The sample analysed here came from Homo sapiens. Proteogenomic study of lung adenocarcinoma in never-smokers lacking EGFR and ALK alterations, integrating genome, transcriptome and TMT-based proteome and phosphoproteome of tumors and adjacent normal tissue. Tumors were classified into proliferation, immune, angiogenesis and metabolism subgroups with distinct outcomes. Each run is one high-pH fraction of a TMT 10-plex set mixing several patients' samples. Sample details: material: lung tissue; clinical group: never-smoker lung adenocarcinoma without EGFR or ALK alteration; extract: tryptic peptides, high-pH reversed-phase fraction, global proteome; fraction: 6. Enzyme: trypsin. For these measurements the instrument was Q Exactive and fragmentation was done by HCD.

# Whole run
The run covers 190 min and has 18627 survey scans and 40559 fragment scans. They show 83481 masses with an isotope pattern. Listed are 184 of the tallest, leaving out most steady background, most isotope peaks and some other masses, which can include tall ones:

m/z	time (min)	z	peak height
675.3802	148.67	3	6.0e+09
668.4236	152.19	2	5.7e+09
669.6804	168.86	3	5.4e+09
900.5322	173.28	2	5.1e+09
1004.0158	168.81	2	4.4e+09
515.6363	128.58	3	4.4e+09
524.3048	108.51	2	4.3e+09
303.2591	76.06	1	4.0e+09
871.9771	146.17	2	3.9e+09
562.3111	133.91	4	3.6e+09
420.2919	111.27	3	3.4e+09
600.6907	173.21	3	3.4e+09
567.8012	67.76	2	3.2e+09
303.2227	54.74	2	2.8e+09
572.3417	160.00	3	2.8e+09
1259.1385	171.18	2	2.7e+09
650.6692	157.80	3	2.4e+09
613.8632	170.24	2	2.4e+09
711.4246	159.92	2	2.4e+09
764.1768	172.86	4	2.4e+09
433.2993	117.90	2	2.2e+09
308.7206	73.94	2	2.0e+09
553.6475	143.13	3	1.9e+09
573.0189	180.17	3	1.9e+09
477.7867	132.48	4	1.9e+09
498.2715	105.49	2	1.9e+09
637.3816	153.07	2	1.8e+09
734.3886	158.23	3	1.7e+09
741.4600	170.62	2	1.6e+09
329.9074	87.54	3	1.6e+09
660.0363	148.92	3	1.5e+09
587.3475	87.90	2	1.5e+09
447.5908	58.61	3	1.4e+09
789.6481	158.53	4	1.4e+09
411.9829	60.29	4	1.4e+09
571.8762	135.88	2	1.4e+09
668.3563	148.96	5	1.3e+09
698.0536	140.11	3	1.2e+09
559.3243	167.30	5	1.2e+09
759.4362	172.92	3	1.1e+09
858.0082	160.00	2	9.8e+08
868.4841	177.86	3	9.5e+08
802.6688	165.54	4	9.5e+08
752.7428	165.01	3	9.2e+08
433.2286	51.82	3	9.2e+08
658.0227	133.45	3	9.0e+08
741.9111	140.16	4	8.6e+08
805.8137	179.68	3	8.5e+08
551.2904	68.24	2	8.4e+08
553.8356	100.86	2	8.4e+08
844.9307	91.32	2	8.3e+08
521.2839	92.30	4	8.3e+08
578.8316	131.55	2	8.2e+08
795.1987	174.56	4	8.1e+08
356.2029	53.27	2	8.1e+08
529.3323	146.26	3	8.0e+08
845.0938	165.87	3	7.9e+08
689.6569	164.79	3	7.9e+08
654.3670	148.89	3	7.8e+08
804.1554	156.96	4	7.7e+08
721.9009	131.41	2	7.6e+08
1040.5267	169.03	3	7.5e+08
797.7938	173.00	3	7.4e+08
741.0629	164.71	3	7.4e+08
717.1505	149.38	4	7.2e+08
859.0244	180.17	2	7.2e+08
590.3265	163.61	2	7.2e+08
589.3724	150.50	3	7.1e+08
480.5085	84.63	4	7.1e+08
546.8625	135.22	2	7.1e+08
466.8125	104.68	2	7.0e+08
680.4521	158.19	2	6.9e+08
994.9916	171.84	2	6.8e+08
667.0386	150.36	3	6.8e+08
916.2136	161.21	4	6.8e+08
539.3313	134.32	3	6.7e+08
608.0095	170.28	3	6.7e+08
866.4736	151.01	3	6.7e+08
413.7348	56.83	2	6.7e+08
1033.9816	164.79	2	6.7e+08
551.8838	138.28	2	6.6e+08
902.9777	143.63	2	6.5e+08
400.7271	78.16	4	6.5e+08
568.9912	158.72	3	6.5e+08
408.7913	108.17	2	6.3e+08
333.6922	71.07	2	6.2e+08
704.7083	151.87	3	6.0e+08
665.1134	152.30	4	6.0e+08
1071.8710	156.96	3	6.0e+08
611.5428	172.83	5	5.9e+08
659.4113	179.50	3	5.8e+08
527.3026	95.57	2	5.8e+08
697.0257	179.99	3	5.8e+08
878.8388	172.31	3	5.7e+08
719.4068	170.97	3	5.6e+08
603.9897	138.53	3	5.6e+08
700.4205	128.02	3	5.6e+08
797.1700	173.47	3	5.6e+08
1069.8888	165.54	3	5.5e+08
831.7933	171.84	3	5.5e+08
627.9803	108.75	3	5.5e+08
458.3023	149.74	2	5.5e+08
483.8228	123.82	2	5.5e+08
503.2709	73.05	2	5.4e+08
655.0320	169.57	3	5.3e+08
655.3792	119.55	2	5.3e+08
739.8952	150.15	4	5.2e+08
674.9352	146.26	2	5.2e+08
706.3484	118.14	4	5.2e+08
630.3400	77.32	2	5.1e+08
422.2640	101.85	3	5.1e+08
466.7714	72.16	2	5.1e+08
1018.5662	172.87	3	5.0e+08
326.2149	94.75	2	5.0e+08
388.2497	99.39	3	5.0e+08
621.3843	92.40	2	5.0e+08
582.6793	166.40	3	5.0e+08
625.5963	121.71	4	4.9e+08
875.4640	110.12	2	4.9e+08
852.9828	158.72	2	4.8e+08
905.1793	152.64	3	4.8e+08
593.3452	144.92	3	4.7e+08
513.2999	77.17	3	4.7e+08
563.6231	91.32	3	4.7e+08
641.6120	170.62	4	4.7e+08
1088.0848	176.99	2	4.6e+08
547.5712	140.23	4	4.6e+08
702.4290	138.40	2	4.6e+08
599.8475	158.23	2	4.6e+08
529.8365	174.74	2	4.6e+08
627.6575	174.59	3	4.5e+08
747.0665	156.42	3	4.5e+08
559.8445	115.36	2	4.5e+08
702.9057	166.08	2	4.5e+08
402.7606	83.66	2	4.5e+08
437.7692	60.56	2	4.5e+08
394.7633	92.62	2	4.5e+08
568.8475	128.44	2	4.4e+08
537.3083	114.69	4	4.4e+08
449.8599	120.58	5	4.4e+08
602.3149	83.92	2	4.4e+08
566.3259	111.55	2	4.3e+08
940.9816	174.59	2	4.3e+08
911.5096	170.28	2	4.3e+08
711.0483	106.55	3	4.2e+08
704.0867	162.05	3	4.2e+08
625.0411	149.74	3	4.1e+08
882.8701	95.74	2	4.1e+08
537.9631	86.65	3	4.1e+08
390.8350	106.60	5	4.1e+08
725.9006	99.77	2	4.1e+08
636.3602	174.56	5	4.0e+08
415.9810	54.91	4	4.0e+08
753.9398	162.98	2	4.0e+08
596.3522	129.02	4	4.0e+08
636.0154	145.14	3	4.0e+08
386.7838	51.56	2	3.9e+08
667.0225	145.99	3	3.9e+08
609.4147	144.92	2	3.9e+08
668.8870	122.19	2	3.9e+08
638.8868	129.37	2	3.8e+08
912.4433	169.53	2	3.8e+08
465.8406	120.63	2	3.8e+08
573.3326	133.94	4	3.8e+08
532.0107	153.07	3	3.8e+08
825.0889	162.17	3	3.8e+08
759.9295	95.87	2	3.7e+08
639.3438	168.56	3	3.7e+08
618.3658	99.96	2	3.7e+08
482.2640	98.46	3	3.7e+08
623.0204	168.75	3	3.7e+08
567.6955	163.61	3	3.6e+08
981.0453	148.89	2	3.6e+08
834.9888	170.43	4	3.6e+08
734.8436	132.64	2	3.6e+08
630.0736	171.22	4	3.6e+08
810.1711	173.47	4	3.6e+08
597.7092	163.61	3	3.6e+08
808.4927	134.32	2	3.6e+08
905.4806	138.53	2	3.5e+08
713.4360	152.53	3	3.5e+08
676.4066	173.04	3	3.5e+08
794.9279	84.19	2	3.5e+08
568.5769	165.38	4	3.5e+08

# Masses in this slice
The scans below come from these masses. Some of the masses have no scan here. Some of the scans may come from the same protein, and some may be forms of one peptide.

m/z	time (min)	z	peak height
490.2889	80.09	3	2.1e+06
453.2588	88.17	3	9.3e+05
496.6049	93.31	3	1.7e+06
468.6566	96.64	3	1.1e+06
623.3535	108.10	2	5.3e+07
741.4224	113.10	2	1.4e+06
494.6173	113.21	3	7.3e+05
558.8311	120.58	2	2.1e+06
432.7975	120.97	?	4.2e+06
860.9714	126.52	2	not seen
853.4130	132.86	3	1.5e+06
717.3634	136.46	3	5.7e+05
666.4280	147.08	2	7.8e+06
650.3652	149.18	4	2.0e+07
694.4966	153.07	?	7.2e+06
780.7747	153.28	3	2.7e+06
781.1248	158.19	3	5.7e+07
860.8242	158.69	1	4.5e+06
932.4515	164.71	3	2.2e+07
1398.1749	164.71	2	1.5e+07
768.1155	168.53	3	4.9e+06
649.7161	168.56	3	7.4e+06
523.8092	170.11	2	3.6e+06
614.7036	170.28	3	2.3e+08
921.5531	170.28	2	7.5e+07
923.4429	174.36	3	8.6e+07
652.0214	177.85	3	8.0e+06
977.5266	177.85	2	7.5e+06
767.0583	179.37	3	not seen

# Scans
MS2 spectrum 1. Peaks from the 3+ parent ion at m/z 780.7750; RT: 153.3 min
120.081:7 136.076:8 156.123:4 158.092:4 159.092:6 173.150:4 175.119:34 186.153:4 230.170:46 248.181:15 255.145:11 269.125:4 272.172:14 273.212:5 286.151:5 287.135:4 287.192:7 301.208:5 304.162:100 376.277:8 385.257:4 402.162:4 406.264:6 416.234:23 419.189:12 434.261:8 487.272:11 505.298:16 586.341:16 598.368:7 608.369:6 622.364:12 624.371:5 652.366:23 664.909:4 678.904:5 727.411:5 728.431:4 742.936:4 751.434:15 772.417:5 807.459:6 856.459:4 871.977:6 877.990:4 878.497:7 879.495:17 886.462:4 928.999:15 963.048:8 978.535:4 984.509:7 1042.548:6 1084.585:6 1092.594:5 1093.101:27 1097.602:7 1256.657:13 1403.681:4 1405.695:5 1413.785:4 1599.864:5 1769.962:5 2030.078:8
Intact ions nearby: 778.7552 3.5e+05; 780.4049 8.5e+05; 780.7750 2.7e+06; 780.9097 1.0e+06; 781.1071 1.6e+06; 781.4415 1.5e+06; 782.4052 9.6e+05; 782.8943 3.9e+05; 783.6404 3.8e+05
Fragment ions: {"y(1)": 175.119, "y(2)": 272.172, "y(3)": 385.257, "y(5)": 598.368, "y(6)": 727.411, "y(7)": 856.459, "y(8)": 984.509, "y(9)": 1097.602, "y(12)(2+)": 877.990, "y(14)(2+)": 963.048, "b(1)": 301.208, "b(2)": 416.234, "b(3)": 487.272, "b(4)": 586.341, "b(5)": 772.417, "b(6)": 886.462, "b(7)(2+)": 622.364, "b(8)(2+)": 678.904, "b(9)(2+)": 742.936, "b(10)(2+)": 807.459, "b(11)(2+)": 871.977, "b(12)(2+)": 928.999, "b(13)(2+)": 978.535, "y(1)-NH3": 158.092, "y(2)-NH3": 255.145, "a(1)": 273.212, "Imm-W": 159.092, "tag ion": 230.170, "y(12)(2+)+i": 878.497}
Best match: (+229.16)-ADAVWNK(+229.16)IQEENVIPR (very strong)

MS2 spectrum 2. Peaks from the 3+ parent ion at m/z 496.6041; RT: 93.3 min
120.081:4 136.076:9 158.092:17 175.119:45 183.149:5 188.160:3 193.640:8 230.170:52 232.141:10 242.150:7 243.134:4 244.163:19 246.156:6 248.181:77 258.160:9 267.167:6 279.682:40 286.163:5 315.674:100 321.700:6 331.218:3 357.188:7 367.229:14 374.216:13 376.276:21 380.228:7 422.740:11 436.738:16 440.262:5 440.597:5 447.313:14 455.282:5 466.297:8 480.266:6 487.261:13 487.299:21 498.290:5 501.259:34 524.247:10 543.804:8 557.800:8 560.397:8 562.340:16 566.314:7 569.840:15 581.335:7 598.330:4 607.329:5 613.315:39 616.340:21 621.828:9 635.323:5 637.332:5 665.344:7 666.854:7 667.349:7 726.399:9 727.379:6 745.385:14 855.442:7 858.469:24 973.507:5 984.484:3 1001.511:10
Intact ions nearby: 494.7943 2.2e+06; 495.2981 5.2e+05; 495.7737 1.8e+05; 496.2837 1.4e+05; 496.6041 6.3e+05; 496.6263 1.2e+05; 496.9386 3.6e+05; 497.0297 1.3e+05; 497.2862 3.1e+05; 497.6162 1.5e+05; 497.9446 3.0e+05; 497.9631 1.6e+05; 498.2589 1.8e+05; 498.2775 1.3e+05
Fragment ions: {"y(1)": 175.119, "y(2)": 246.156, "y(3)": 374.216, "y(4)": 487.299, "y(5)": 616.340, "y(6)": 745.385, "y(7)": 858.469, "b(1)(2+)": 193.640, "b(2)(2+)": 258.160, "b(3)(2+)": 315.674, "b(5)(2+)": 436.738, "b(6)": 1001.511, "b(6)(2+)": 501.259, "b(7)(2+)": 557.800, "b(8)(2+)": 621.828, "y(1)-NH3": 158.092, "y(3)-NH3": 357.188, "y(5)-H2O": 598.330, "y(6)-H2O": 727.379, "b(2)-NH3": 498.290, "b(3)-NH3": 613.315, "b(4)-NH3": 726.399, "b(5)-NH3": 855.442, "b(6)-NH3": 984.484, "LQ internal": 242.150, "LE internal": 243.134, "tag ion": 230.170}
Best match: (+229.16)-REDLEELQAR (very strong)

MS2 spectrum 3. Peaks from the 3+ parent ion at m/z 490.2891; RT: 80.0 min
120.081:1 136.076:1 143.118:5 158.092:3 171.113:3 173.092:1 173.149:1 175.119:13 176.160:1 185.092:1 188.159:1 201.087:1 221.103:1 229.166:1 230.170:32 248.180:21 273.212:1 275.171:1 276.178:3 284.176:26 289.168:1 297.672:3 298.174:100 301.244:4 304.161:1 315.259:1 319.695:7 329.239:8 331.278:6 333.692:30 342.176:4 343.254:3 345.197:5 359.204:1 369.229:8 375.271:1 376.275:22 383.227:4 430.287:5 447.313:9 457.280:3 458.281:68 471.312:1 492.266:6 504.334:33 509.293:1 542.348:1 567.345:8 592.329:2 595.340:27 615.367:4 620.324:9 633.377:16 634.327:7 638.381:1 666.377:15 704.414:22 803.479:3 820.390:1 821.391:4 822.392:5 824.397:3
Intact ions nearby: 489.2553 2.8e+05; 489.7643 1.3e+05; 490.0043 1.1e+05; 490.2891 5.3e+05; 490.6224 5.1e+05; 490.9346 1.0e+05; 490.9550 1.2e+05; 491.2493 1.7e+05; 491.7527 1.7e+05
Fragment ions: {"y(1)": 376.275, "y(2)": 447.313, "y(3)": 504.334, "y(4)": 633.377, "y(5)": 704.414, "y(6)": 803.479, "b(1)": 329.239, "b(2)": 458.281, "b(3)": 595.340, "b(3)(2+)": 298.174, "b(4)": 666.377, "b(4)(2+)": 333.692, "b(5)(2+)": 383.227, "y(4)-H2O": 615.367, "b(3)-H2O(2+)": 289.168, "a(1)": 301.244, "a(2)": 430.287, "a(3)": 567.345, "a(4)": 638.381, "AV-CO internal": 143.118, "AV internal": 171.113, "AE-CO internal": 173.092, "AE internal": 201.087, "tag ion": 230.170}
Best match: (+229.16)-VEHAVAEGAK(+229.16) (very strong)

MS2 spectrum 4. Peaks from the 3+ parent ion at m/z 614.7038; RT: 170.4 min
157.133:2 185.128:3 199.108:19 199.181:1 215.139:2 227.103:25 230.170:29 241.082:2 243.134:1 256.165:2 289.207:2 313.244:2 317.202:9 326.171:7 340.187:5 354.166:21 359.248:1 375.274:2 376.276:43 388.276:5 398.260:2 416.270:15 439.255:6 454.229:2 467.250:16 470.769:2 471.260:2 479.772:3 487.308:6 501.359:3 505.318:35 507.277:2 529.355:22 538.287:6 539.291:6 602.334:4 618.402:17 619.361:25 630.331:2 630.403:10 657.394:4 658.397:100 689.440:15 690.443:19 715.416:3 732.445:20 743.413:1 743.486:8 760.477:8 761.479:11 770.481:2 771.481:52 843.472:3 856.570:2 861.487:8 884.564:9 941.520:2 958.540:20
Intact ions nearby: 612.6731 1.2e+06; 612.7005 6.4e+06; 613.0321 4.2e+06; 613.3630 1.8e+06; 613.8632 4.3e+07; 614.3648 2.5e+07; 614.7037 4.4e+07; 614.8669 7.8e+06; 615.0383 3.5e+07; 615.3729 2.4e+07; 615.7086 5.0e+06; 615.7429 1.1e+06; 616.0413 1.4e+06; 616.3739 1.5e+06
Fragment ions: {"y(1)": 376.276, "y(2)": 505.318, "y(3)": 619.361, "y(4)": 732.445, "y(5)": 861.487, "y(6)": 958.540, "y(6)(2+)": 479.772, "b(1)": 317.202, "b(2)": 416.270, "b(3)": 529.355, "b(4)": 658.397, "b(5)": 771.481, "b(6)": 884.564, "y(1)-NH3": 359.248, "y(2)-H2O": 487.308, "y(3)-NH3": 602.334, "y(4)-NH3": 715.416, "y(5)-H2O": 843.472, "y(6)-NH3": 941.520, "y(6)-H2O(2+)": 470.769, "y(6)-NH3(2+)": 471.260, "b(2)-H2O": 398.260, "a(1)": 289.207, "a(2)": 388.276, "a(3)": 501.359, "a(4)": 630.403, "a(5)": 743.486, "a(6)": 856.570, "PE-CO internal": 199.108, "LE-CO internal": 215.139, "PE internal": 227.103, "LE internal": 243.134, "IPE internal": 340.187, "PELN internal": 454.229, "tag ion": 230.170}
Best match: (+229.16)-SVLELIPELNEK(+229.16) (very strong)

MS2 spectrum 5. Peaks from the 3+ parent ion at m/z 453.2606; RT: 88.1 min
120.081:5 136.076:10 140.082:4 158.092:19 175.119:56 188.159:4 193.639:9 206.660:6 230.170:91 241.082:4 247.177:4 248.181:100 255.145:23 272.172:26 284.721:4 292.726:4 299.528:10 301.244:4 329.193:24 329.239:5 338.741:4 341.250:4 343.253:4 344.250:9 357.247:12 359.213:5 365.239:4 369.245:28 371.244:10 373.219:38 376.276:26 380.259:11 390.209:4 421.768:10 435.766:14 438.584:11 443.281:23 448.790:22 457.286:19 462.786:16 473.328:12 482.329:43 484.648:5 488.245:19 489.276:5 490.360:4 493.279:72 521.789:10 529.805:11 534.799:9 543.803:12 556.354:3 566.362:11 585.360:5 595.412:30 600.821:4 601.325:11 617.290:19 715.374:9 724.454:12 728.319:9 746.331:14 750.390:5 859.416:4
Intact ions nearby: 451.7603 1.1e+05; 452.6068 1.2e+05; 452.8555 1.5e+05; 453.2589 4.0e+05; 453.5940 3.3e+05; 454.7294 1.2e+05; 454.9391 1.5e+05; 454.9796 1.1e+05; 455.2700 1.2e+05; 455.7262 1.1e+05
Fragment ions: {"y(1)": 175.119, "y(2)": 272.172, "y(3)": 373.219, "y(4)": 488.245, "y(5)": 617.290, "y(6)": 746.331, "y(7)": 859.416, "b(1)(2+)": 193.639, "b(4)(2+)": 371.244, "b(5)(2+)": 435.766, "b(6)(2+)": 493.279, "b(7)(2+)": 543.803, "y(1)-NH3": 158.092, "y(2)-NH3": 255.145, "y(6)-H2O": 728.319, "b(2)-NH3": 482.329, "b(3)-NH3": 595.412, "b(4)-NH3": 724.454, "b(7)-H2O(2+)": 534.799, "tag ion": 230.170}
Best match: (+229.16)-RLLEEDTPR (very strong)

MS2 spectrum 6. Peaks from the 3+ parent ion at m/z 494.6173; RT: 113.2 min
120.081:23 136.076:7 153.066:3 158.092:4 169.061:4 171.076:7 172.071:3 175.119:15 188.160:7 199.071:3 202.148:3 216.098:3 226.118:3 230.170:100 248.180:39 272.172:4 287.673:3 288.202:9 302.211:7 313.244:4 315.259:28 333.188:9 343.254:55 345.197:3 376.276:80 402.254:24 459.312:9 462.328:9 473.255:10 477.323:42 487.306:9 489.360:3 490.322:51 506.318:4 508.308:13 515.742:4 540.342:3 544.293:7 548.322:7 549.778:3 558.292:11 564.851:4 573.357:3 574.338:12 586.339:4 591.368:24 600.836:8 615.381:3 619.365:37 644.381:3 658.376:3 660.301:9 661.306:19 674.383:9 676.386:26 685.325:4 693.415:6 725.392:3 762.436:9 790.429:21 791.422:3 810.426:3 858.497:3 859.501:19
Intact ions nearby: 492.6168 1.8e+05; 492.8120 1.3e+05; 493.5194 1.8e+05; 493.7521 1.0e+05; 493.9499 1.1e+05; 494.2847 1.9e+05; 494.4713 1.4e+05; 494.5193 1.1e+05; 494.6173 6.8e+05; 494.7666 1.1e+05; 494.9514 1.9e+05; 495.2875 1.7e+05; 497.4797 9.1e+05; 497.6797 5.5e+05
Fragment ions: {"y(1)": 376.276, "y(2)": 477.323, "y(3)": 591.368, "b(1)": 343.254, "b(2)": 490.322, "b(3)": 619.365, "b(4)": 676.386, "b(5)": 790.429, "y(2)-H2O": 459.312, "y(3)-H2O": 573.357, "y(3)-NH3": 574.338, "y(3)-NH3(2+)": 287.673, "b(4)-H2O": 658.376, "a(1)": 315.259, "a(2)": 462.328, "a(5)": 762.436, "GN internal": 172.071, "NT internal": 216.098, "Imm-F": 120.081, "tag ion": 230.170}
Best match: (+229.16)-IFEGNTNTK(+229.16) (very strong)

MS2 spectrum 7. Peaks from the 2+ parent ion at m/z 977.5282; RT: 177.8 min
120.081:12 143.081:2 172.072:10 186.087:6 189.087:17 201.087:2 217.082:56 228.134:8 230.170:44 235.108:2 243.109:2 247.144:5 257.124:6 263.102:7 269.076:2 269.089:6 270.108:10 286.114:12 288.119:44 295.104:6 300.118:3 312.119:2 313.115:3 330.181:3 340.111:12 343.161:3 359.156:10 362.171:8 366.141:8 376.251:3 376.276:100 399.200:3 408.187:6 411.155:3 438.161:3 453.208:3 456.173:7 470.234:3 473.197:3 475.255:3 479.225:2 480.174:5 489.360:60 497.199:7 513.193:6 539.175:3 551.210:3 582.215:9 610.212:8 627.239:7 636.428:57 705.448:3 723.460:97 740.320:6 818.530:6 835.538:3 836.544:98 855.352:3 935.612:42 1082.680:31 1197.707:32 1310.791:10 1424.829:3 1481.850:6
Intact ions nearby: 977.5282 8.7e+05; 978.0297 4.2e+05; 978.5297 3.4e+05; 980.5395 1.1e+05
Fragment ions: {"y(1)": 376.276, "y(2)": 489.360, "y(3)": 636.428, "y(4)": 723.460, "y(5)": 836.544, "y(6)": 935.612, "y(7)": 1082.680, "y(8)": 1197.707, "y(9)": 1310.791, "y(10)": 1424.829, "y(11)": 1481.850, "b(2)": 217.082, "b(3)": 288.119, "b(4)": 359.156, "b(5)": 473.197, "y(4)-H2O": 705.448, "y(5)-H2O": 818.530, "b(3)-H2O": 270.108, "b(5)-NH3": 456.173, "b(6)-NH3": 513.193, "b(7)-NH3": 627.239, "b(8)-NH3": 740.320, "b(9)-NH3": 855.352, "a(2)": 189.087, "AA internal": 143.081, "NG internal": 172.072, "AN internal": 186.087, "EA internal": 201.087, "NL internal": 228.134, "SF internal": 235.108, "ANG internal": 243.109, "FV internal": 247.144, "AAN internal": 257.124, "DF internal": 263.102, "NGN internal": 286.114, "NLD internal": 343.161, "DFV internal": 362.171, "NGNL internal": 399.200, "LDFV internal": 475.255, "Imm-F": 120.081, "tag ion": 230.170}
Best match: SEAANGNLDFVLSFLK(+229.16) (very strong)

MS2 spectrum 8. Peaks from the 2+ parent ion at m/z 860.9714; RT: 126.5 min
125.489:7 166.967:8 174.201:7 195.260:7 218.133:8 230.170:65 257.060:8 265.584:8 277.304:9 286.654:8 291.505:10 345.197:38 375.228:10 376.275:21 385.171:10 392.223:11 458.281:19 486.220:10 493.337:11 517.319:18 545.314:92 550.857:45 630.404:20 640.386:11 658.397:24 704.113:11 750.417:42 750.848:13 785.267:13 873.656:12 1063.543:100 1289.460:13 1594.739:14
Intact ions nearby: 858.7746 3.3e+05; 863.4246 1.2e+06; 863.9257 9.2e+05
Fragment ions: {"y(1)": 376.275, "y(5)": 750.417, "y(8)": 1063.543, "b(1)": 345.197, "b(2)": 458.281, "b(3)": 545.314, "b(4)": 658.397, "b(4)-H2O": 640.386, "a(3)": 517.319, "a(4)": 630.404, "PTDA internal": 385.171, "tag ion": 230.170}
Best match: (+229.16)-DLSIPTDASSEK(+229.16) (very strong)

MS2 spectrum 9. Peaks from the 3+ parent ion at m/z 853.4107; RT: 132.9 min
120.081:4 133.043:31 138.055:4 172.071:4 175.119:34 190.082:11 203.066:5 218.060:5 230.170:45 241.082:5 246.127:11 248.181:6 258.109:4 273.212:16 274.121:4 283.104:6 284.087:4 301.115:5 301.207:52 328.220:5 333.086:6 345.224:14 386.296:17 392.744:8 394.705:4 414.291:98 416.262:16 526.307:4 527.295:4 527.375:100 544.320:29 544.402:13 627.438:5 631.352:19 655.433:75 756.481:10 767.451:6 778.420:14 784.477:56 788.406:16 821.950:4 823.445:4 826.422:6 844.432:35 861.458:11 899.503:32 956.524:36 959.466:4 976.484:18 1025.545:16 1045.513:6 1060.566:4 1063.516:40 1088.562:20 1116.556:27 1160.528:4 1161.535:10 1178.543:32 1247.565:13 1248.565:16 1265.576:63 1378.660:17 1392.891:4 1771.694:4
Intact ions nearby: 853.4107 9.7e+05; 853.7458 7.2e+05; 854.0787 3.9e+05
Fragment ions: {"y(1)": 175.119, "y(3)": 345.224, "y(4)": 416.262, "y(5)": 544.320, "y(6)": 631.352, "y(7)": 778.420, "b(1)": 301.207, "b(2)": 414.291, "b(3)": 527.375, "b(4)": 655.433, "b(5)": 784.477, "b(6)": 899.503, "b(7)": 956.524, "b(8)": 1116.556, "y(5)-NH3": 527.295, "y(8)-CH4SO": 861.458, "y(9)-CH4SO": 976.484, "y(10)-CH4SO": 1063.516, "y(11)-CH4SO": 1178.543, "y(12)-CH4SO": 1265.576, "y(13)-CH4SO": 1378.660, "b(5)-NH3": 767.451, "a(1)": 273.212, "a(2)": 386.296, "a(4)": 627.438, "a(5)": 756.481, "a(8)": 1088.562, "SD internal": 203.066, "GC(+57.02) internal": 218.060, "C(+57.02)L-CO internal": 246.127, "QE internal": 258.109, "C(+57.02)L internal": 274.121, "N(+0.98)GC(+57.02) internal": 333.086, "Imm-F": 120.081, "Imm-C(cam)": 133.043, "tag ion": 230.170}
Best match: (+229.16)-AILQEN(+0.98)GC(+57.02)LSDSDM(+15.99)FSQAGLR (very strong)

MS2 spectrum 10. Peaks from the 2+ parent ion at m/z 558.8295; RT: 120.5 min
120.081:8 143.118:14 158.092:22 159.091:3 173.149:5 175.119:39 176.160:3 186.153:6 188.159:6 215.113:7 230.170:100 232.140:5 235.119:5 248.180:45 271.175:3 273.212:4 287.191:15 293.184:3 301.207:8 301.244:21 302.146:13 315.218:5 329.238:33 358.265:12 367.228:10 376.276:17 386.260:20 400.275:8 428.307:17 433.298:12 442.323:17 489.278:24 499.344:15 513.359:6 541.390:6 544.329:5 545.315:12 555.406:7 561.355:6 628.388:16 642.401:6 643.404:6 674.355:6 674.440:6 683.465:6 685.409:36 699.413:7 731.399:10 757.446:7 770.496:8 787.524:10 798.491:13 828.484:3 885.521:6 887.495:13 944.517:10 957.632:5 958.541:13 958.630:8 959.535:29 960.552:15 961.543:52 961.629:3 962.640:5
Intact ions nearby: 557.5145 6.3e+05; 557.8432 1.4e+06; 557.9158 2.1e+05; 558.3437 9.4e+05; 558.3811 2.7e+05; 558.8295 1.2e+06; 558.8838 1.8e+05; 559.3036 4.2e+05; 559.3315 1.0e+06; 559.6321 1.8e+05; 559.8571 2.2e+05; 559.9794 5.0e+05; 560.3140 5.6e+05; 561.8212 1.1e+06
Fragment ions: {"y(1)": 175.119, "y(2)": 232.140, "y(5)": 489.278, "y(7)": 731.399, "b(1)": 287.191, "b(2)": 386.260, "b(3)": 499.344, "b(4)": 628.388, "b(5)": 685.409, "b(6)": 798.491, "b(7)": 885.521, "y(1)-NH3": 158.092, "y(2)-NH3": 215.113, "y(3)-NH3": 302.146, "a(2)": 358.265, "a(6)": 770.496, "tag ion": 230.170}
Best match: (+229.16)-GVLQ(+0.98)GLSGR (very strong)

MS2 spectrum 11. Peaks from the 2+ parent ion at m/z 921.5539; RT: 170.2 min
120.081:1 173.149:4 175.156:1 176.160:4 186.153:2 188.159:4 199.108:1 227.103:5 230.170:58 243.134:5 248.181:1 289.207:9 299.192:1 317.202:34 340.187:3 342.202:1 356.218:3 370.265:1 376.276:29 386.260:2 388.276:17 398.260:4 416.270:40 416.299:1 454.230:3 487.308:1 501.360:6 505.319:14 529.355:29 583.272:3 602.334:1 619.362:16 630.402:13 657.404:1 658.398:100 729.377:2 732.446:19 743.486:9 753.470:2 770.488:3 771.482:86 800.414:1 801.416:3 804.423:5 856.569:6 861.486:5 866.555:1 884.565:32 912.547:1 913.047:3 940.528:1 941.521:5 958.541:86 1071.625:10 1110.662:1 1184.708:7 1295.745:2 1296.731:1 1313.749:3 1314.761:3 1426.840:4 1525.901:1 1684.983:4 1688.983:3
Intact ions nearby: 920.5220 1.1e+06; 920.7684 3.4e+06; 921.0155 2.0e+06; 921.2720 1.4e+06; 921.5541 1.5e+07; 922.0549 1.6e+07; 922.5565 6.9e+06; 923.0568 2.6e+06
Same neutral mass as scan 4, at another charge and at about the same time. The peaks in common include scan 4's b(5), b(6), y(1), y(2), y(3), y(4), y(5) and y(6).
Fragment ions: {"y(1)": 376.276, "y(2)": 505.319, "y(3)": 619.362, "y(4)": 732.446, "y(5)": 861.486, "y(6)": 958.541, "y(7)": 1071.625, "y(8)": 1184.708, "y(9)": 1313.749, "y(10)": 1426.840, "y(11)": 1525.901, "b(1)": 317.202, "b(2)": 416.270, "b(3)": 529.355, "b(4)": 658.398, "b(5)": 771.482, "b(6)": 884.565, "b(8)": 1110.662, "y(2)-H2O": 487.308, "y(3)-NH3": 602.334, "y(6)-H2O": 940.528, "y(6)-NH3": 941.521, "y(9)-H2O": 1295.745, "y(9)-NH3": 1296.731, "b(2)-H2O": 398.260, "b(5)-H2O": 753.470, "b(6)-H2O": 866.555, "a(1)": 289.207, "a(2)": 388.276, "a(3)": 501.360, "a(4)": 630.402, "a(5)": 743.486, "a(6)": 856.569, "precursor-H2O(2+)": 912.547, "precursor-NH3(2+)": 913.047, "PE-CO internal": 199.108, "PE internal": 227.103, "LE internal": 243.134, "IPE internal": 340.187, "VLE internal": 342.202, "LEL internal": 356.218, "PELN internal": 454.230, "PELNE internal": 583.272, "tag ion": 230.170, "y(9)+i": 1314.761}
Best match: (+229.16)-SVLELIPELNEK(+229.16) (very strong)

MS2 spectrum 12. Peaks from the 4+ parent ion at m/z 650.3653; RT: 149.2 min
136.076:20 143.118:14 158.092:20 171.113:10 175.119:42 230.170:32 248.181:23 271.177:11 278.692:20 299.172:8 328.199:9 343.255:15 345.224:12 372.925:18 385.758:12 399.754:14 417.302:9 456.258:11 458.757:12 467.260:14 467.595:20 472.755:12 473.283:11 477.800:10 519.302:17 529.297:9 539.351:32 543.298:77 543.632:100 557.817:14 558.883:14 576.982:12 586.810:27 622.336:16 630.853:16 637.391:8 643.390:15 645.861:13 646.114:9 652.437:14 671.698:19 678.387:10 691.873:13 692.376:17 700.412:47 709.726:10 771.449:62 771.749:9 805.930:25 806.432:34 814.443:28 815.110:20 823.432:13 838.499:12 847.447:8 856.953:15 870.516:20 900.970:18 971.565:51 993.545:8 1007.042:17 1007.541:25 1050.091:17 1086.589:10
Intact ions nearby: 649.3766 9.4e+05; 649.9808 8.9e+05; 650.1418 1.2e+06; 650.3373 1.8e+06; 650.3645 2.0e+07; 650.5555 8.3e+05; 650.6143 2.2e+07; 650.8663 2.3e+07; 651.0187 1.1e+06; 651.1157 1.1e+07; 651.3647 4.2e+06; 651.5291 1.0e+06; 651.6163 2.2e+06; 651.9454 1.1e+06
Fragment ions: {"y(1)": 175.119, "y(3)": 345.224, "y(4)": 473.283, "y(6)": 643.390, "y(7)": 700.412, "y(8)": 771.449, "y(9)": 870.516, "y(10)": 971.565, "y(11)": 1086.589, "y(13)(2+)": 678.387, "y(17)(2+)": 900.970, "b(1)": 343.255, "b(3)(2+)": 278.692, "b(5)(2+)": 399.754, "b(7)(2+)": 477.800, "b(8)(2+)": 557.817, "b(9)(2+)": 622.336, "b(10)(3+)": 467.260, "b(12)(2+)": 814.443, "b(12)(3+)": 543.298, "b(13)(3+)": 576.982, "b(17)(2+)": 1007.042, "b(17)(3+)": 671.698, "y(1)-NH3": 158.092, "y(2)-NH3": 271.177, "y(3)-NH3": 328.199, "y(4)-NH3": 456.258, "b(3)-NH3": 539.351, "b(4)-NH3": 652.437, "b(6)-NH3": 838.499, "b(10)-NH3(2+)": 691.873, "b(12)-NH3(2+)": 805.930, "precursor-H2O(4+)": 645.861, "precursor-NH3(4+)": 646.114, "VA-CO internal": 143.118, "VA internal": 171.113, "GLQ internal": 299.172, "tag ion": 230.170, "b(10)(3+)+i": 467.595, "b(12)(3+)+i": 543.632, "b(10)-NH3(2+)+i": 692.376, "b(12)-NH3(2+)+i": 806.432, "b(17)(2+)+i": 1007.541}
Best match: (+229.16)-LGRLEGVC(+57.02)ERLDTVAGGLQGLR (very strong)

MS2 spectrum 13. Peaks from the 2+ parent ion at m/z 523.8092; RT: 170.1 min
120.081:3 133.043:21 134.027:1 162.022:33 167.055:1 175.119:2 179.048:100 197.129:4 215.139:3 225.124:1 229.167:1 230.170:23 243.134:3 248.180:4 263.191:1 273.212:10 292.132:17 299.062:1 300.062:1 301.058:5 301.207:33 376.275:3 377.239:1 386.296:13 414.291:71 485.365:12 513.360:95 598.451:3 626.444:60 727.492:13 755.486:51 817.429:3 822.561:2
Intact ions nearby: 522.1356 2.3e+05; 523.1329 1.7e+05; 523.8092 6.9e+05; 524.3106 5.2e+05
Fragment ions: {"y(1)": 179.048, "y(2)": 292.132, "b(1)": 301.207, "b(2)": 414.291, "b(3)": 513.360, "b(4)": 626.444, "b(5)": 755.486, "a(1)": 273.212, "a(2)": 386.296, "a(3)": 485.365, "a(4)": 598.451, "a(5)": 727.492, "LE-CO internal": 215.139, "LE-H2O internal": 225.124, "LE internal": 243.134, "Imm-C(cam)": 133.043, "tag ion": 230.170}
Best match: (+229.16)-ALVLELC(+57.02) (very strong)

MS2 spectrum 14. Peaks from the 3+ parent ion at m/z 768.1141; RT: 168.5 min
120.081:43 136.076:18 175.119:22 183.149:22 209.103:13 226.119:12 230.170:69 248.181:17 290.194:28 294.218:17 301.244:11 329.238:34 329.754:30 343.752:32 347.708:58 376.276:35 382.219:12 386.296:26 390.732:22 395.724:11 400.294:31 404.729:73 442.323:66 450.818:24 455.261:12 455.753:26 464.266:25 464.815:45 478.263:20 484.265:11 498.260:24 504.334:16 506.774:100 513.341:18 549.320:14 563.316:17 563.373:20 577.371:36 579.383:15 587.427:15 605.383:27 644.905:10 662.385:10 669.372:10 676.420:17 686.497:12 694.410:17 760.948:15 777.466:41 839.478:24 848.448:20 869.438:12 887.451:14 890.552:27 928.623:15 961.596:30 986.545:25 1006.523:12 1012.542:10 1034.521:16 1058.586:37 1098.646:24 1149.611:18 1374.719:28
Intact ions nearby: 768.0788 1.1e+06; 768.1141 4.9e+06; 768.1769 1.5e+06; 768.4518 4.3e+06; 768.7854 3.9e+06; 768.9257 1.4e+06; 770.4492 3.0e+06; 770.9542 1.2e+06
Fragment ions: {"y(1)": 175.119, "y(5)": 669.372, "y(7)": 839.478, "y(8)": 986.545, "y(9)": 1149.611, "y(11)": 1374.719, "b(1)": 587.427, "b(1)(2+)": 294.218, "b(2)": 686.497, "b(2)(2+)": 343.752, "b(3)(2+)": 400.294, "b(4)": 928.623, "b(4)(2+)": 464.815, "b(5)(2+)": 513.341, "b(6)(2+)": 577.371, "b(9)(2+)": 760.948, "b(5)-H2O(2+)": 504.334, "Imm-F": 120.081, "Imm-Y": 136.076, "tag ion": 230.170}
Best match: (+229.16)-K(+229.16)VIEPQYFGLAYLFR (very strong)

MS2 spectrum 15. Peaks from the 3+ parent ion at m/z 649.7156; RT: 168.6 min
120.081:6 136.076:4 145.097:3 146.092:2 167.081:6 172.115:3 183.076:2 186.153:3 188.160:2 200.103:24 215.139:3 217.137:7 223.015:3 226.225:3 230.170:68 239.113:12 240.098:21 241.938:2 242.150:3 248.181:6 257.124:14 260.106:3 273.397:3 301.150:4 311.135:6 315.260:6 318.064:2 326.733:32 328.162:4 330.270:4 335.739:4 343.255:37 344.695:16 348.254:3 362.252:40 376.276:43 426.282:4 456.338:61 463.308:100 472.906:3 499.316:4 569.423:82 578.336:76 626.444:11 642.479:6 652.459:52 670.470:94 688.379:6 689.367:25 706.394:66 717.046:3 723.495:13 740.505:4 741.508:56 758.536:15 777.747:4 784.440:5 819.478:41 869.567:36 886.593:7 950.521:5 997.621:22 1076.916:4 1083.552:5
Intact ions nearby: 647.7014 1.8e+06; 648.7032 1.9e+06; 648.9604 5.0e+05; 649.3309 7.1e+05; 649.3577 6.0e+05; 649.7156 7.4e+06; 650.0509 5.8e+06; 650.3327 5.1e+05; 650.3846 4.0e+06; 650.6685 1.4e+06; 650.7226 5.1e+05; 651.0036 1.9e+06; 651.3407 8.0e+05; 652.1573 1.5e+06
Fragment ions: {"y(1)": 376.276, "y(2)": 463.308, "y(3)": 578.336, "y(4)": 706.394, "y(5)": 819.478, "y(6)": 950.521, "b(1)": 343.255, "b(2)": 456.338, "b(3)": 569.423, "b(4)": 670.470, "b(5)": 741.508, "b(6)": 869.567, "b(7)": 997.621, "y(4)-H2O": 688.379, "y(4)-NH3": 689.367, "y(4)-H2O(2+)": 344.695, "b(4)-H2O": 652.459, "b(5)-H2O": 723.495, "a(1)": 315.260, "a(4)": 642.479, "AQ internal": 200.103, "LT internal": 215.139, "LQ internal": 242.150, "QQ internal": 257.124, "QM internal": 260.106, "TAQ internal": 301.150, "AQQ internal": 328.162, "tag ion": 230.170}
Best match: (+229.16)-LLLTAQQMLQDSK(+229.16) (very strong)

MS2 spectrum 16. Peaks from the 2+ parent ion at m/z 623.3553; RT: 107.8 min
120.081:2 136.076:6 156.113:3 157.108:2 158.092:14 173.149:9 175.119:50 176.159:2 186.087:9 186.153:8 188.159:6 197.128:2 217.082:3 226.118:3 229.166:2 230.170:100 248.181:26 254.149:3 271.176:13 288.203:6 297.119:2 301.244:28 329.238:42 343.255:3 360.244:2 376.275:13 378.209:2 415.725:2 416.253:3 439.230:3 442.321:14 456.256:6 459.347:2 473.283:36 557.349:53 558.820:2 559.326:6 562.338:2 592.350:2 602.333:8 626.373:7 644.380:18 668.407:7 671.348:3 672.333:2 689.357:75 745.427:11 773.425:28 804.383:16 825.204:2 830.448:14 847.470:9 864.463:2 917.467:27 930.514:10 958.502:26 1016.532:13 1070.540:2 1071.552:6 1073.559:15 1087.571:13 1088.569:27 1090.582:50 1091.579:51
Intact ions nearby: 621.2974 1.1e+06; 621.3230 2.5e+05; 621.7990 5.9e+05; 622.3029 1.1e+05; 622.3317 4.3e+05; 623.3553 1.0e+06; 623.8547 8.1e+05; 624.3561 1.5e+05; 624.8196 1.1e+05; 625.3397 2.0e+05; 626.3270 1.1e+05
Fragment ions: {"y(1)": 175.119, "y(2)": 288.203, "y(4)": 473.283, "y(6)": 689.357, "y(7)": 804.383, "y(8)": 917.467, "b(1)": 329.238, "b(2)": 442.321, "b(3)": 557.349, "b(4)": 644.380, "b(5)": 773.425, "b(6)": 830.448, "b(7)": 958.502, "y(1)-H2O": 157.108, "y(1)-NH3": 158.092, "y(2)-NH3": 271.176, "y(4)-NH3": 456.256, "y(6)-H2O": 671.348, "y(6)-NH3": 672.333, "b(4)-H2O": 626.373, "a(1)": 301.244, "a(5)": 745.427, "a(7)": 930.514, "GQ internal": 186.087, "SE internal": 217.082, "tag ion": 230.170}
Best match: (+229.16)-VLDSEGQLR (very strong)

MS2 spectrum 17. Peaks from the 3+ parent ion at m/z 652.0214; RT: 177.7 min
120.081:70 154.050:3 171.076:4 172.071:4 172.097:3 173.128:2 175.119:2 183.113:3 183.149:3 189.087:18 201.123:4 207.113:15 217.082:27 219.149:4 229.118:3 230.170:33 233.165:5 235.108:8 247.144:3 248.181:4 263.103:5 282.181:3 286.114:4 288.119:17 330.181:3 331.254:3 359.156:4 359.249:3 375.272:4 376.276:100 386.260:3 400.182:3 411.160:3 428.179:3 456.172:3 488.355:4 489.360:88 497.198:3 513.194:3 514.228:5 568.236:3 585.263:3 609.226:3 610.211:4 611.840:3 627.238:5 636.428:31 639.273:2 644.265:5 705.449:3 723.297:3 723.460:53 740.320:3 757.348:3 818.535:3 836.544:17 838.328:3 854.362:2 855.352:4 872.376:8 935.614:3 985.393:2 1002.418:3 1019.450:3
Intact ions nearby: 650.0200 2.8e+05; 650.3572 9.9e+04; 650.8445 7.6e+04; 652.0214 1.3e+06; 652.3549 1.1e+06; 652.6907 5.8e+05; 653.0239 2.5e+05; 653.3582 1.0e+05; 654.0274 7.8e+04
Same neutral mass as scan 7, at another charge and at about the same time. Recurring here: that scan's b(3), b(4), y(1), y(2), y(3), y(4), y(5) and y(6).
Fragment ions: {"y(1)": 376.276, "y(2)": 489.360, "y(3)": 636.428, "y(4)": 723.460, "y(5)": 836.544, "y(6)": 935.614, "b(2)": 217.082, "b(3)": 288.119, "b(4)": 359.156, "b(7)": 644.265, "b(8)": 757.348, "b(9)": 872.376, "b(10)": 1019.450, "y(1)-NH3": 359.249, "y(4)-H2O": 705.449, "y(5)-H2O": 818.535, "b(5)-NH3": 456.172, "b(6)-NH3": 513.194, "b(7)-NH3": 627.238, "b(8)-NH3": 740.320, "b(9)-H2O": 854.362, "b(9)-NH3": 855.352, "b(10)-NH3": 1002.418, "a(2)": 189.087, "NG internal": 172.071, "LS-CO internal": 173.128, "LS-H2O internal": 183.113, "LS internal": 201.123, "SF-CO internal": 207.113, "FV-CO internal": 219.149, "LD internal": 229.118, "SF internal": 235.108, "FV internal": 247.144, "DF internal": 263.103, "NGN internal": 286.114, "GNLD internal": 400.182, "Imm-F": 120.081, "tag ion": 230.170}
Best match: SEAANGNLDFVLSFLK(+229.16) (very strong)

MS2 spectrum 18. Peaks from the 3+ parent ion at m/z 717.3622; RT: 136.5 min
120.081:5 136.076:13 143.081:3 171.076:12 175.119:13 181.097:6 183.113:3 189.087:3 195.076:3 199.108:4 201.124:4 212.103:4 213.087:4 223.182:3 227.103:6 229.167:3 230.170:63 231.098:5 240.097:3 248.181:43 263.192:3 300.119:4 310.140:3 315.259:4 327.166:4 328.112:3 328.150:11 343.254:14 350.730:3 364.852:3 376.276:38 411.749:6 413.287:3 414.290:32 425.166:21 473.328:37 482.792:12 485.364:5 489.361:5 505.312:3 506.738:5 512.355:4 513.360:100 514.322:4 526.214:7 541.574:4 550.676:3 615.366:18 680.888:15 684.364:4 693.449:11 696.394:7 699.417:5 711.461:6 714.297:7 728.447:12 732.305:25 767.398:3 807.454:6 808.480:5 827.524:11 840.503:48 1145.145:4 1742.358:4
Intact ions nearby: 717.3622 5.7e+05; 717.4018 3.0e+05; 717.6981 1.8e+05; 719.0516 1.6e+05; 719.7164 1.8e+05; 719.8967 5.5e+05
Fragment ions: none
Best match: not identified

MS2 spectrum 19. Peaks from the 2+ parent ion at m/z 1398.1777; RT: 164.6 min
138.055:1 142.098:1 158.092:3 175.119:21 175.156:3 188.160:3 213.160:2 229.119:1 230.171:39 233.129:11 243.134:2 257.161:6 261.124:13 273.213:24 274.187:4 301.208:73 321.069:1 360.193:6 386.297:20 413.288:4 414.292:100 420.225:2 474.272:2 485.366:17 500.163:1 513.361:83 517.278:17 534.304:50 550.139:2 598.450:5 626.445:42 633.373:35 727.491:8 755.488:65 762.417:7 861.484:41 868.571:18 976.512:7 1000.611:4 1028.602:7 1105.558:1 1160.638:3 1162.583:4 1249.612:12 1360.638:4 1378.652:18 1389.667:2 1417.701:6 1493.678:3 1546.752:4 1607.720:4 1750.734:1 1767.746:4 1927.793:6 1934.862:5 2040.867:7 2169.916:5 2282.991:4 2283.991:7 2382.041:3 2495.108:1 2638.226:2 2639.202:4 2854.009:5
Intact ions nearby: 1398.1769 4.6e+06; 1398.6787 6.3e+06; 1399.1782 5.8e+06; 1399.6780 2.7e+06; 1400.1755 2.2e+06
Relative to scan 13, the neutral mass is about 1748.74 Da heavier. The peaks in common include scan 13's b(1), b(2), b(3), b(4) and b(5). Shifted by that mass: that scan's y(1) to 1927.793 (y(16) here), y(2) to 2040.867 (y(17) here).
Fragment ions: {"y(1)": 175.119, "y(2)": 274.187, "y(4)": 534.304, "y(5)": 633.373, "y(6)": 762.417, "y(7)": 861.484, "y(8)": 976.512, "y(9)": 1105.558, "y(10)": 1162.583, "y(11)": 1249.612, "y(12)": 1378.652, "y(13)": 1493.678, "y(14)": 1607.720, "y(15)": 1767.746, "y(16)": 1927.793, "y(17)": 2040.867, "y(18)": 2169.916, "y(19)": 2282.991, "b(1)": 301.208, "b(2)": 414.292, "b(3)": 513.361, "b(4)": 626.445, "b(5)": 755.488, "b(6)": 868.571, "b(7)": 1028.602, "b(10)": 1417.701, "b(11)": 1546.752, "b(15)": 1934.862, "y(1)-NH3": 158.092, "y(2)-NH3": 257.161, "y(3)-NH3": 420.225, "y(4)-NH3": 517.278, "y(12)-H2O": 1360.638, "y(15)-NH3": 1750.734, "a(1)": 273.213, "a(2)": 386.297, "a(3)": 485.366, "a(4)": 598.450, "a(5)": 727.491, "a(7)": 1000.611, "precursor-NH3(2+)": 1389.667, "LV internal": 213.160, "VE internal": 229.119, "PY-CO internal": 233.129, "LE internal": 243.134, "PY internal": 261.124, "C(+57.02)C(+57.02) internal": 321.069, "VPY internal": 360.193, "C(+57.02)C(+57.02)ND internal": 550.139, "tag ion": 230.171, "y(19)+i": 2283.991}
Best match: (+229.16)-ALVLELC(+57.02)C(+57.02)NDESGEDVEVPYVR (very strong)

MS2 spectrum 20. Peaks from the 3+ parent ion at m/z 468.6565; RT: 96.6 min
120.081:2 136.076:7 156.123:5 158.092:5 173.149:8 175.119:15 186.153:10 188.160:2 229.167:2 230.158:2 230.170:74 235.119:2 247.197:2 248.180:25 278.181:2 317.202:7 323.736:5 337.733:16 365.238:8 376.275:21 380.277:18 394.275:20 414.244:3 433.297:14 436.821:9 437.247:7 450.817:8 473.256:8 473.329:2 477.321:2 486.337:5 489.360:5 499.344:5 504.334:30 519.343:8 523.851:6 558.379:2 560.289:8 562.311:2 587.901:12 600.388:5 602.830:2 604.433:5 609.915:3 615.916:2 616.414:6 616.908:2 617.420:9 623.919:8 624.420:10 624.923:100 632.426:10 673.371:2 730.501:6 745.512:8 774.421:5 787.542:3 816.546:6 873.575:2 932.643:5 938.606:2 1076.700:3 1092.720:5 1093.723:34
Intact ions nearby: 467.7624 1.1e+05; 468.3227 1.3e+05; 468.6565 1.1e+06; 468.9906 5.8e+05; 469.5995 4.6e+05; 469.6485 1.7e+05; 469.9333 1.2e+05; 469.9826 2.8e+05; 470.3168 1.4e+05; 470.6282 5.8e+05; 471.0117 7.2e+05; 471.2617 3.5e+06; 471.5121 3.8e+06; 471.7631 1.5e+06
Fragment ions: {"y(1)": 376.275, "y(2)": 433.297, "y(3)": 504.334, "y(4)": 617.420, "y(5)": 730.501, "b(1)": 317.202, "b(2)(2+)": 337.733, "b(3)": 787.542, "b(3)(2+)": 394.275, "b(4)(2+)": 450.817, "b(5)(2+)": 486.337, "y(4)-NH3": 600.388, "tag ion": 230.170}
Best match: (+229.16)-SK(+229.16)LIAGK(+229.16) (very strong)

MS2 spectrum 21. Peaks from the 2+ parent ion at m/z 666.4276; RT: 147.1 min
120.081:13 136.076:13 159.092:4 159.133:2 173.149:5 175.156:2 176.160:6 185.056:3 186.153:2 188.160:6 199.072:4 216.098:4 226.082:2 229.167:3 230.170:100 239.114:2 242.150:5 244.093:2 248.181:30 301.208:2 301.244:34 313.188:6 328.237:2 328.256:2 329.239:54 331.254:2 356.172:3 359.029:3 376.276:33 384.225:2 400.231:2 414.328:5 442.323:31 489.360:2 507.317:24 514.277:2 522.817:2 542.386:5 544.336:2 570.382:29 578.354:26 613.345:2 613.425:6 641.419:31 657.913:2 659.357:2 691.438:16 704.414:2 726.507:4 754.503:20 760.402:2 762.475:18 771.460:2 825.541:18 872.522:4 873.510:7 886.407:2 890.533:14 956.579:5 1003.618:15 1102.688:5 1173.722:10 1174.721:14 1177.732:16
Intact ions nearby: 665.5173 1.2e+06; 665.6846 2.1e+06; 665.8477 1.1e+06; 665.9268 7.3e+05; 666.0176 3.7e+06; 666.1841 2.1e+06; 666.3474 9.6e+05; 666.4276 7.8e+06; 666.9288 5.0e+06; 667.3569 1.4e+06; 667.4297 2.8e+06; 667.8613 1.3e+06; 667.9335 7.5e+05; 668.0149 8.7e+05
Fragment ions: {"y(1)": 376.276, "y(2)": 507.317, "y(3)": 578.354, "y(4)": 691.438, "y(5)": 762.475, "y(6)": 890.533, "y(7)": 1003.618, "b(1)": 329.239, "b(2)": 442.323, "b(3)": 570.382, "b(4)": 641.419, "b(5)": 754.503, "b(6)": 825.541, "b(7)": 956.579, "y(6)-NH3": 873.510, "a(1)": 301.244, "a(2)": 414.328, "a(3)": 542.386, "a(4)": 613.425, "a(5)": 726.507, "precursor-NH3(2+)": 657.913, "IQ internal": 242.150, "IQA internal": 313.188, "QALA internal": 384.225, "tag ion": 230.170}
Best match: (+229.16)-VIQALAMK(+229.16) (very strong)

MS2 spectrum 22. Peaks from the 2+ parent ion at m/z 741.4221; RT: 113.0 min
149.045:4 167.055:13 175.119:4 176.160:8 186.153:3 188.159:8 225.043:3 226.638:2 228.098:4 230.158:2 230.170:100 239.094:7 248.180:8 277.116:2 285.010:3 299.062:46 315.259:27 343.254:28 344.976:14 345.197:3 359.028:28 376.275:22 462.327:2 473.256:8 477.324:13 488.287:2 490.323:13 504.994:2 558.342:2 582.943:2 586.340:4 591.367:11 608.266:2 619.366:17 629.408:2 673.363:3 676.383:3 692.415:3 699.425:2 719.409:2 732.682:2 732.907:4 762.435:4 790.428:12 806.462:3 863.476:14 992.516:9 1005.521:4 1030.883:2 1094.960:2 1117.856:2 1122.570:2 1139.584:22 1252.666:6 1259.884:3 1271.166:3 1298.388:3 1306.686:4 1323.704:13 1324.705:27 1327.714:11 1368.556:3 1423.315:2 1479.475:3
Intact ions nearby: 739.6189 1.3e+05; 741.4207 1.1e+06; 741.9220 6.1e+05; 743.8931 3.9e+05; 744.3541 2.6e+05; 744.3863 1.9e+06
The same neutral mass as scan 6, in a different charge state and at about the same time. The peaks in common include that scan's b(1), b(2), b(3), b(4), b(5), y(1), y(2) and y(3).
Fragment ions: {"y(1)": 376.275, "y(2)": 477.324, "y(3)": 591.367, "y(4)": 692.415, "y(5)": 806.462, "y(6)": 863.476, "y(7)": 992.516, "y(8)": 1139.584, "b(1)": 343.254, "b(2)": 490.323, "b(3)": 619.366, "b(4)": 676.383, "b(5)": 790.428, "b(7)": 1005.521, "y(8)-NH3": 1122.570, "a(1)": 315.259, "a(2)": 462.327, "a(5)": 762.435, "precursor-NH3(2+)": 732.907, "tag ion": 230.170}
Best match: (+229.16)-IFEGNTNTK(+229.16) (very strong)

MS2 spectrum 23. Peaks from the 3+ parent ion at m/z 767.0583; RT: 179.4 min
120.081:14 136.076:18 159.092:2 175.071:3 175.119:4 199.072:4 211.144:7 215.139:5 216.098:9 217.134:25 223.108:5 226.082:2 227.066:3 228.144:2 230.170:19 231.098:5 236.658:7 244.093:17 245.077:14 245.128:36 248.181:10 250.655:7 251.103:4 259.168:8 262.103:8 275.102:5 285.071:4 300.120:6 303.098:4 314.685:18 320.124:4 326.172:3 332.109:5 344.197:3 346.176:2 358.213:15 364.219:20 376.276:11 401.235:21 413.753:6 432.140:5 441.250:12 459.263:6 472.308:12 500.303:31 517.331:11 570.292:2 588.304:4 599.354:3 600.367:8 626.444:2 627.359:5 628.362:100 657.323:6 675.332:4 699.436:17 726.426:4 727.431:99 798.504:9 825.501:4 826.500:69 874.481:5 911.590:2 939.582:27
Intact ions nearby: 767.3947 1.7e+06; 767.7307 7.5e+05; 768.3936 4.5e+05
Fragment ions: {"y(2)": 262.103, "b(2)": 401.235, "b(3)": 500.303, "b(4)": 628.362, "b(5)": 727.431, "b(6)": 826.500, "b(7)": 939.582, "y(2)-H2O": 244.093, "y(2)-NH3": 245.077, "y(3)-NH3": 332.109, "a(3)": 472.308, "a(4)": 600.367, "a(5)": 699.436, "a(6)": 798.504, "a(7)": 911.590, "SS internal": 175.071, "IP internal": 211.144, "LT internal": 215.139, "SQ internal": 216.098, "PF-CO internal": 217.134, "SY-CO internal": 223.108, "TE internal": 231.098, "PF internal": 245.128, "SY internal": 251.103, "IPF internal": 358.213, "PFLT internal": 459.263, "PFLTE internal": 588.304, "PFLTES internal": 675.332, "Imm-F": 120.081, "Imm-Y": 136.076, "tag ion": 230.170}
Best match: (+229.16)-GNVQVVIPFLTESYSSSQD (strong)

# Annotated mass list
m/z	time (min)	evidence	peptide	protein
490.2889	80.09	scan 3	(+229.16)-VEHAVAEGAK(+229.16)	PKN1
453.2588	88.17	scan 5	(+229.16)-RLLEEDTPR	SVIL
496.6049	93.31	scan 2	(+229.16)-REDLEELQAR	CYB5R1
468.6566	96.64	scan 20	(+229.16)-SK(+229.16)LIAGK(+229.16)	UBA1
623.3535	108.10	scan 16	(+229.16)-VLDSEGQLR	EMILIN1
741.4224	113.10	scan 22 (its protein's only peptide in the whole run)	(+229.16)-IFEGNTNTK(+229.16)	F5 (rests on one peptide)
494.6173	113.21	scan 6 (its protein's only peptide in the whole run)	(+229.16)-IFEGNTNTK(+229.16)	F5 (rests on one peptide)
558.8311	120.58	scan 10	(+229.16)-GVLQ(+0.98)GLSGR	EMILIN1
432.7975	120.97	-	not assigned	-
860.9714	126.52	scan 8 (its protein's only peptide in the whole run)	(+229.16)-DLSIPTDASSEK(+229.16)	MAP2 (rests on one peptide)
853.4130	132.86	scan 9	(+229.16)-AILQEN(+0.98)GC(+57.02)LSDSDM(+15.99)FSQAGLR	LRPPRC
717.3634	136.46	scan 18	not assigned	-
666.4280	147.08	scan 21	(+229.16)-VIQALAMK(+229.16)	LRPPRC
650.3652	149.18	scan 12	(+229.16)-LGRLEGVC(+57.02)ERLDTVAGGLQGLR	EMILIN1
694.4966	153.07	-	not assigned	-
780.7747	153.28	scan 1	(+229.16)-ADAVWNK(+229.16)IQEENVIPR	LRPPRC
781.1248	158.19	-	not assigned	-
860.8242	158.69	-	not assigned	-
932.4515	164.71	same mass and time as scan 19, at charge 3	(+229.16)-ALVLELC(+57.02)C(+57.02)NDESGEDVEVPYVR	UBA1
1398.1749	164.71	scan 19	(+229.16)-ALVLELC(+57.02)C(+57.02)NDESGEDVEVPYVR	UBA1
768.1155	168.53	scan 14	(+229.16)-K(+229.16)VIEPQYFGLAYLFR	LRPPRC
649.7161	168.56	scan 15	(+229.16)-LLLTAQQMLQDSK(+229.16)	PKN1
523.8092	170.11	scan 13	(+229.16)-ALVLELC(+57.02)	UBA1
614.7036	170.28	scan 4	(+229.16)-SVLELIPELNEK(+229.16)	LRPPRC
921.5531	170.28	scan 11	(+229.16)-SVLELIPELNEK(+229.16)	LRPPRC
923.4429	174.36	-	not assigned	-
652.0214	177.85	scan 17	SEAANGNLDFVLSFLK(+229.16)	LRPPRC
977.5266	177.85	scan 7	SEAANGNLDFVLSFLK(+229.16)	LRPPRC
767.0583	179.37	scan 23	(+229.16)-GNVQVVIPFLTESYSSSQD	UBA1

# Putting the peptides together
- Scans 1, 4, 7, 9, 11, 14, 17 and 21: 6 peptides of Leucine-rich PPR motif-containing protein, mitochondrial (LRPPRC, P42704). These scans cover residues 493-529, 974-989, 1145-1152, 1209-1223 and 1306-1317 of its 1394 residues.
- Scans 3 and 15: 2 peptides of Serine/threonine-protein kinase N1 (PKN1, Q16512). These scans cover residues 162-174 and 224-233 of its 942 residues.
- Scans 10, 12 and 16: 3 peptides of EMILIN-1 (EMILIN1, Q9Y6C2). These scans cover residues 197-205, 504-512 and 727-748 of its 1016 residues.
- Scans 13, 19, 20 and 23: 4 peptides of Ubiquitin-like modifier-activating enzyme 1 (UBA1, P22314). These scans cover residues 605-623, 883-889 and 1033-1054 of its 1058 residues.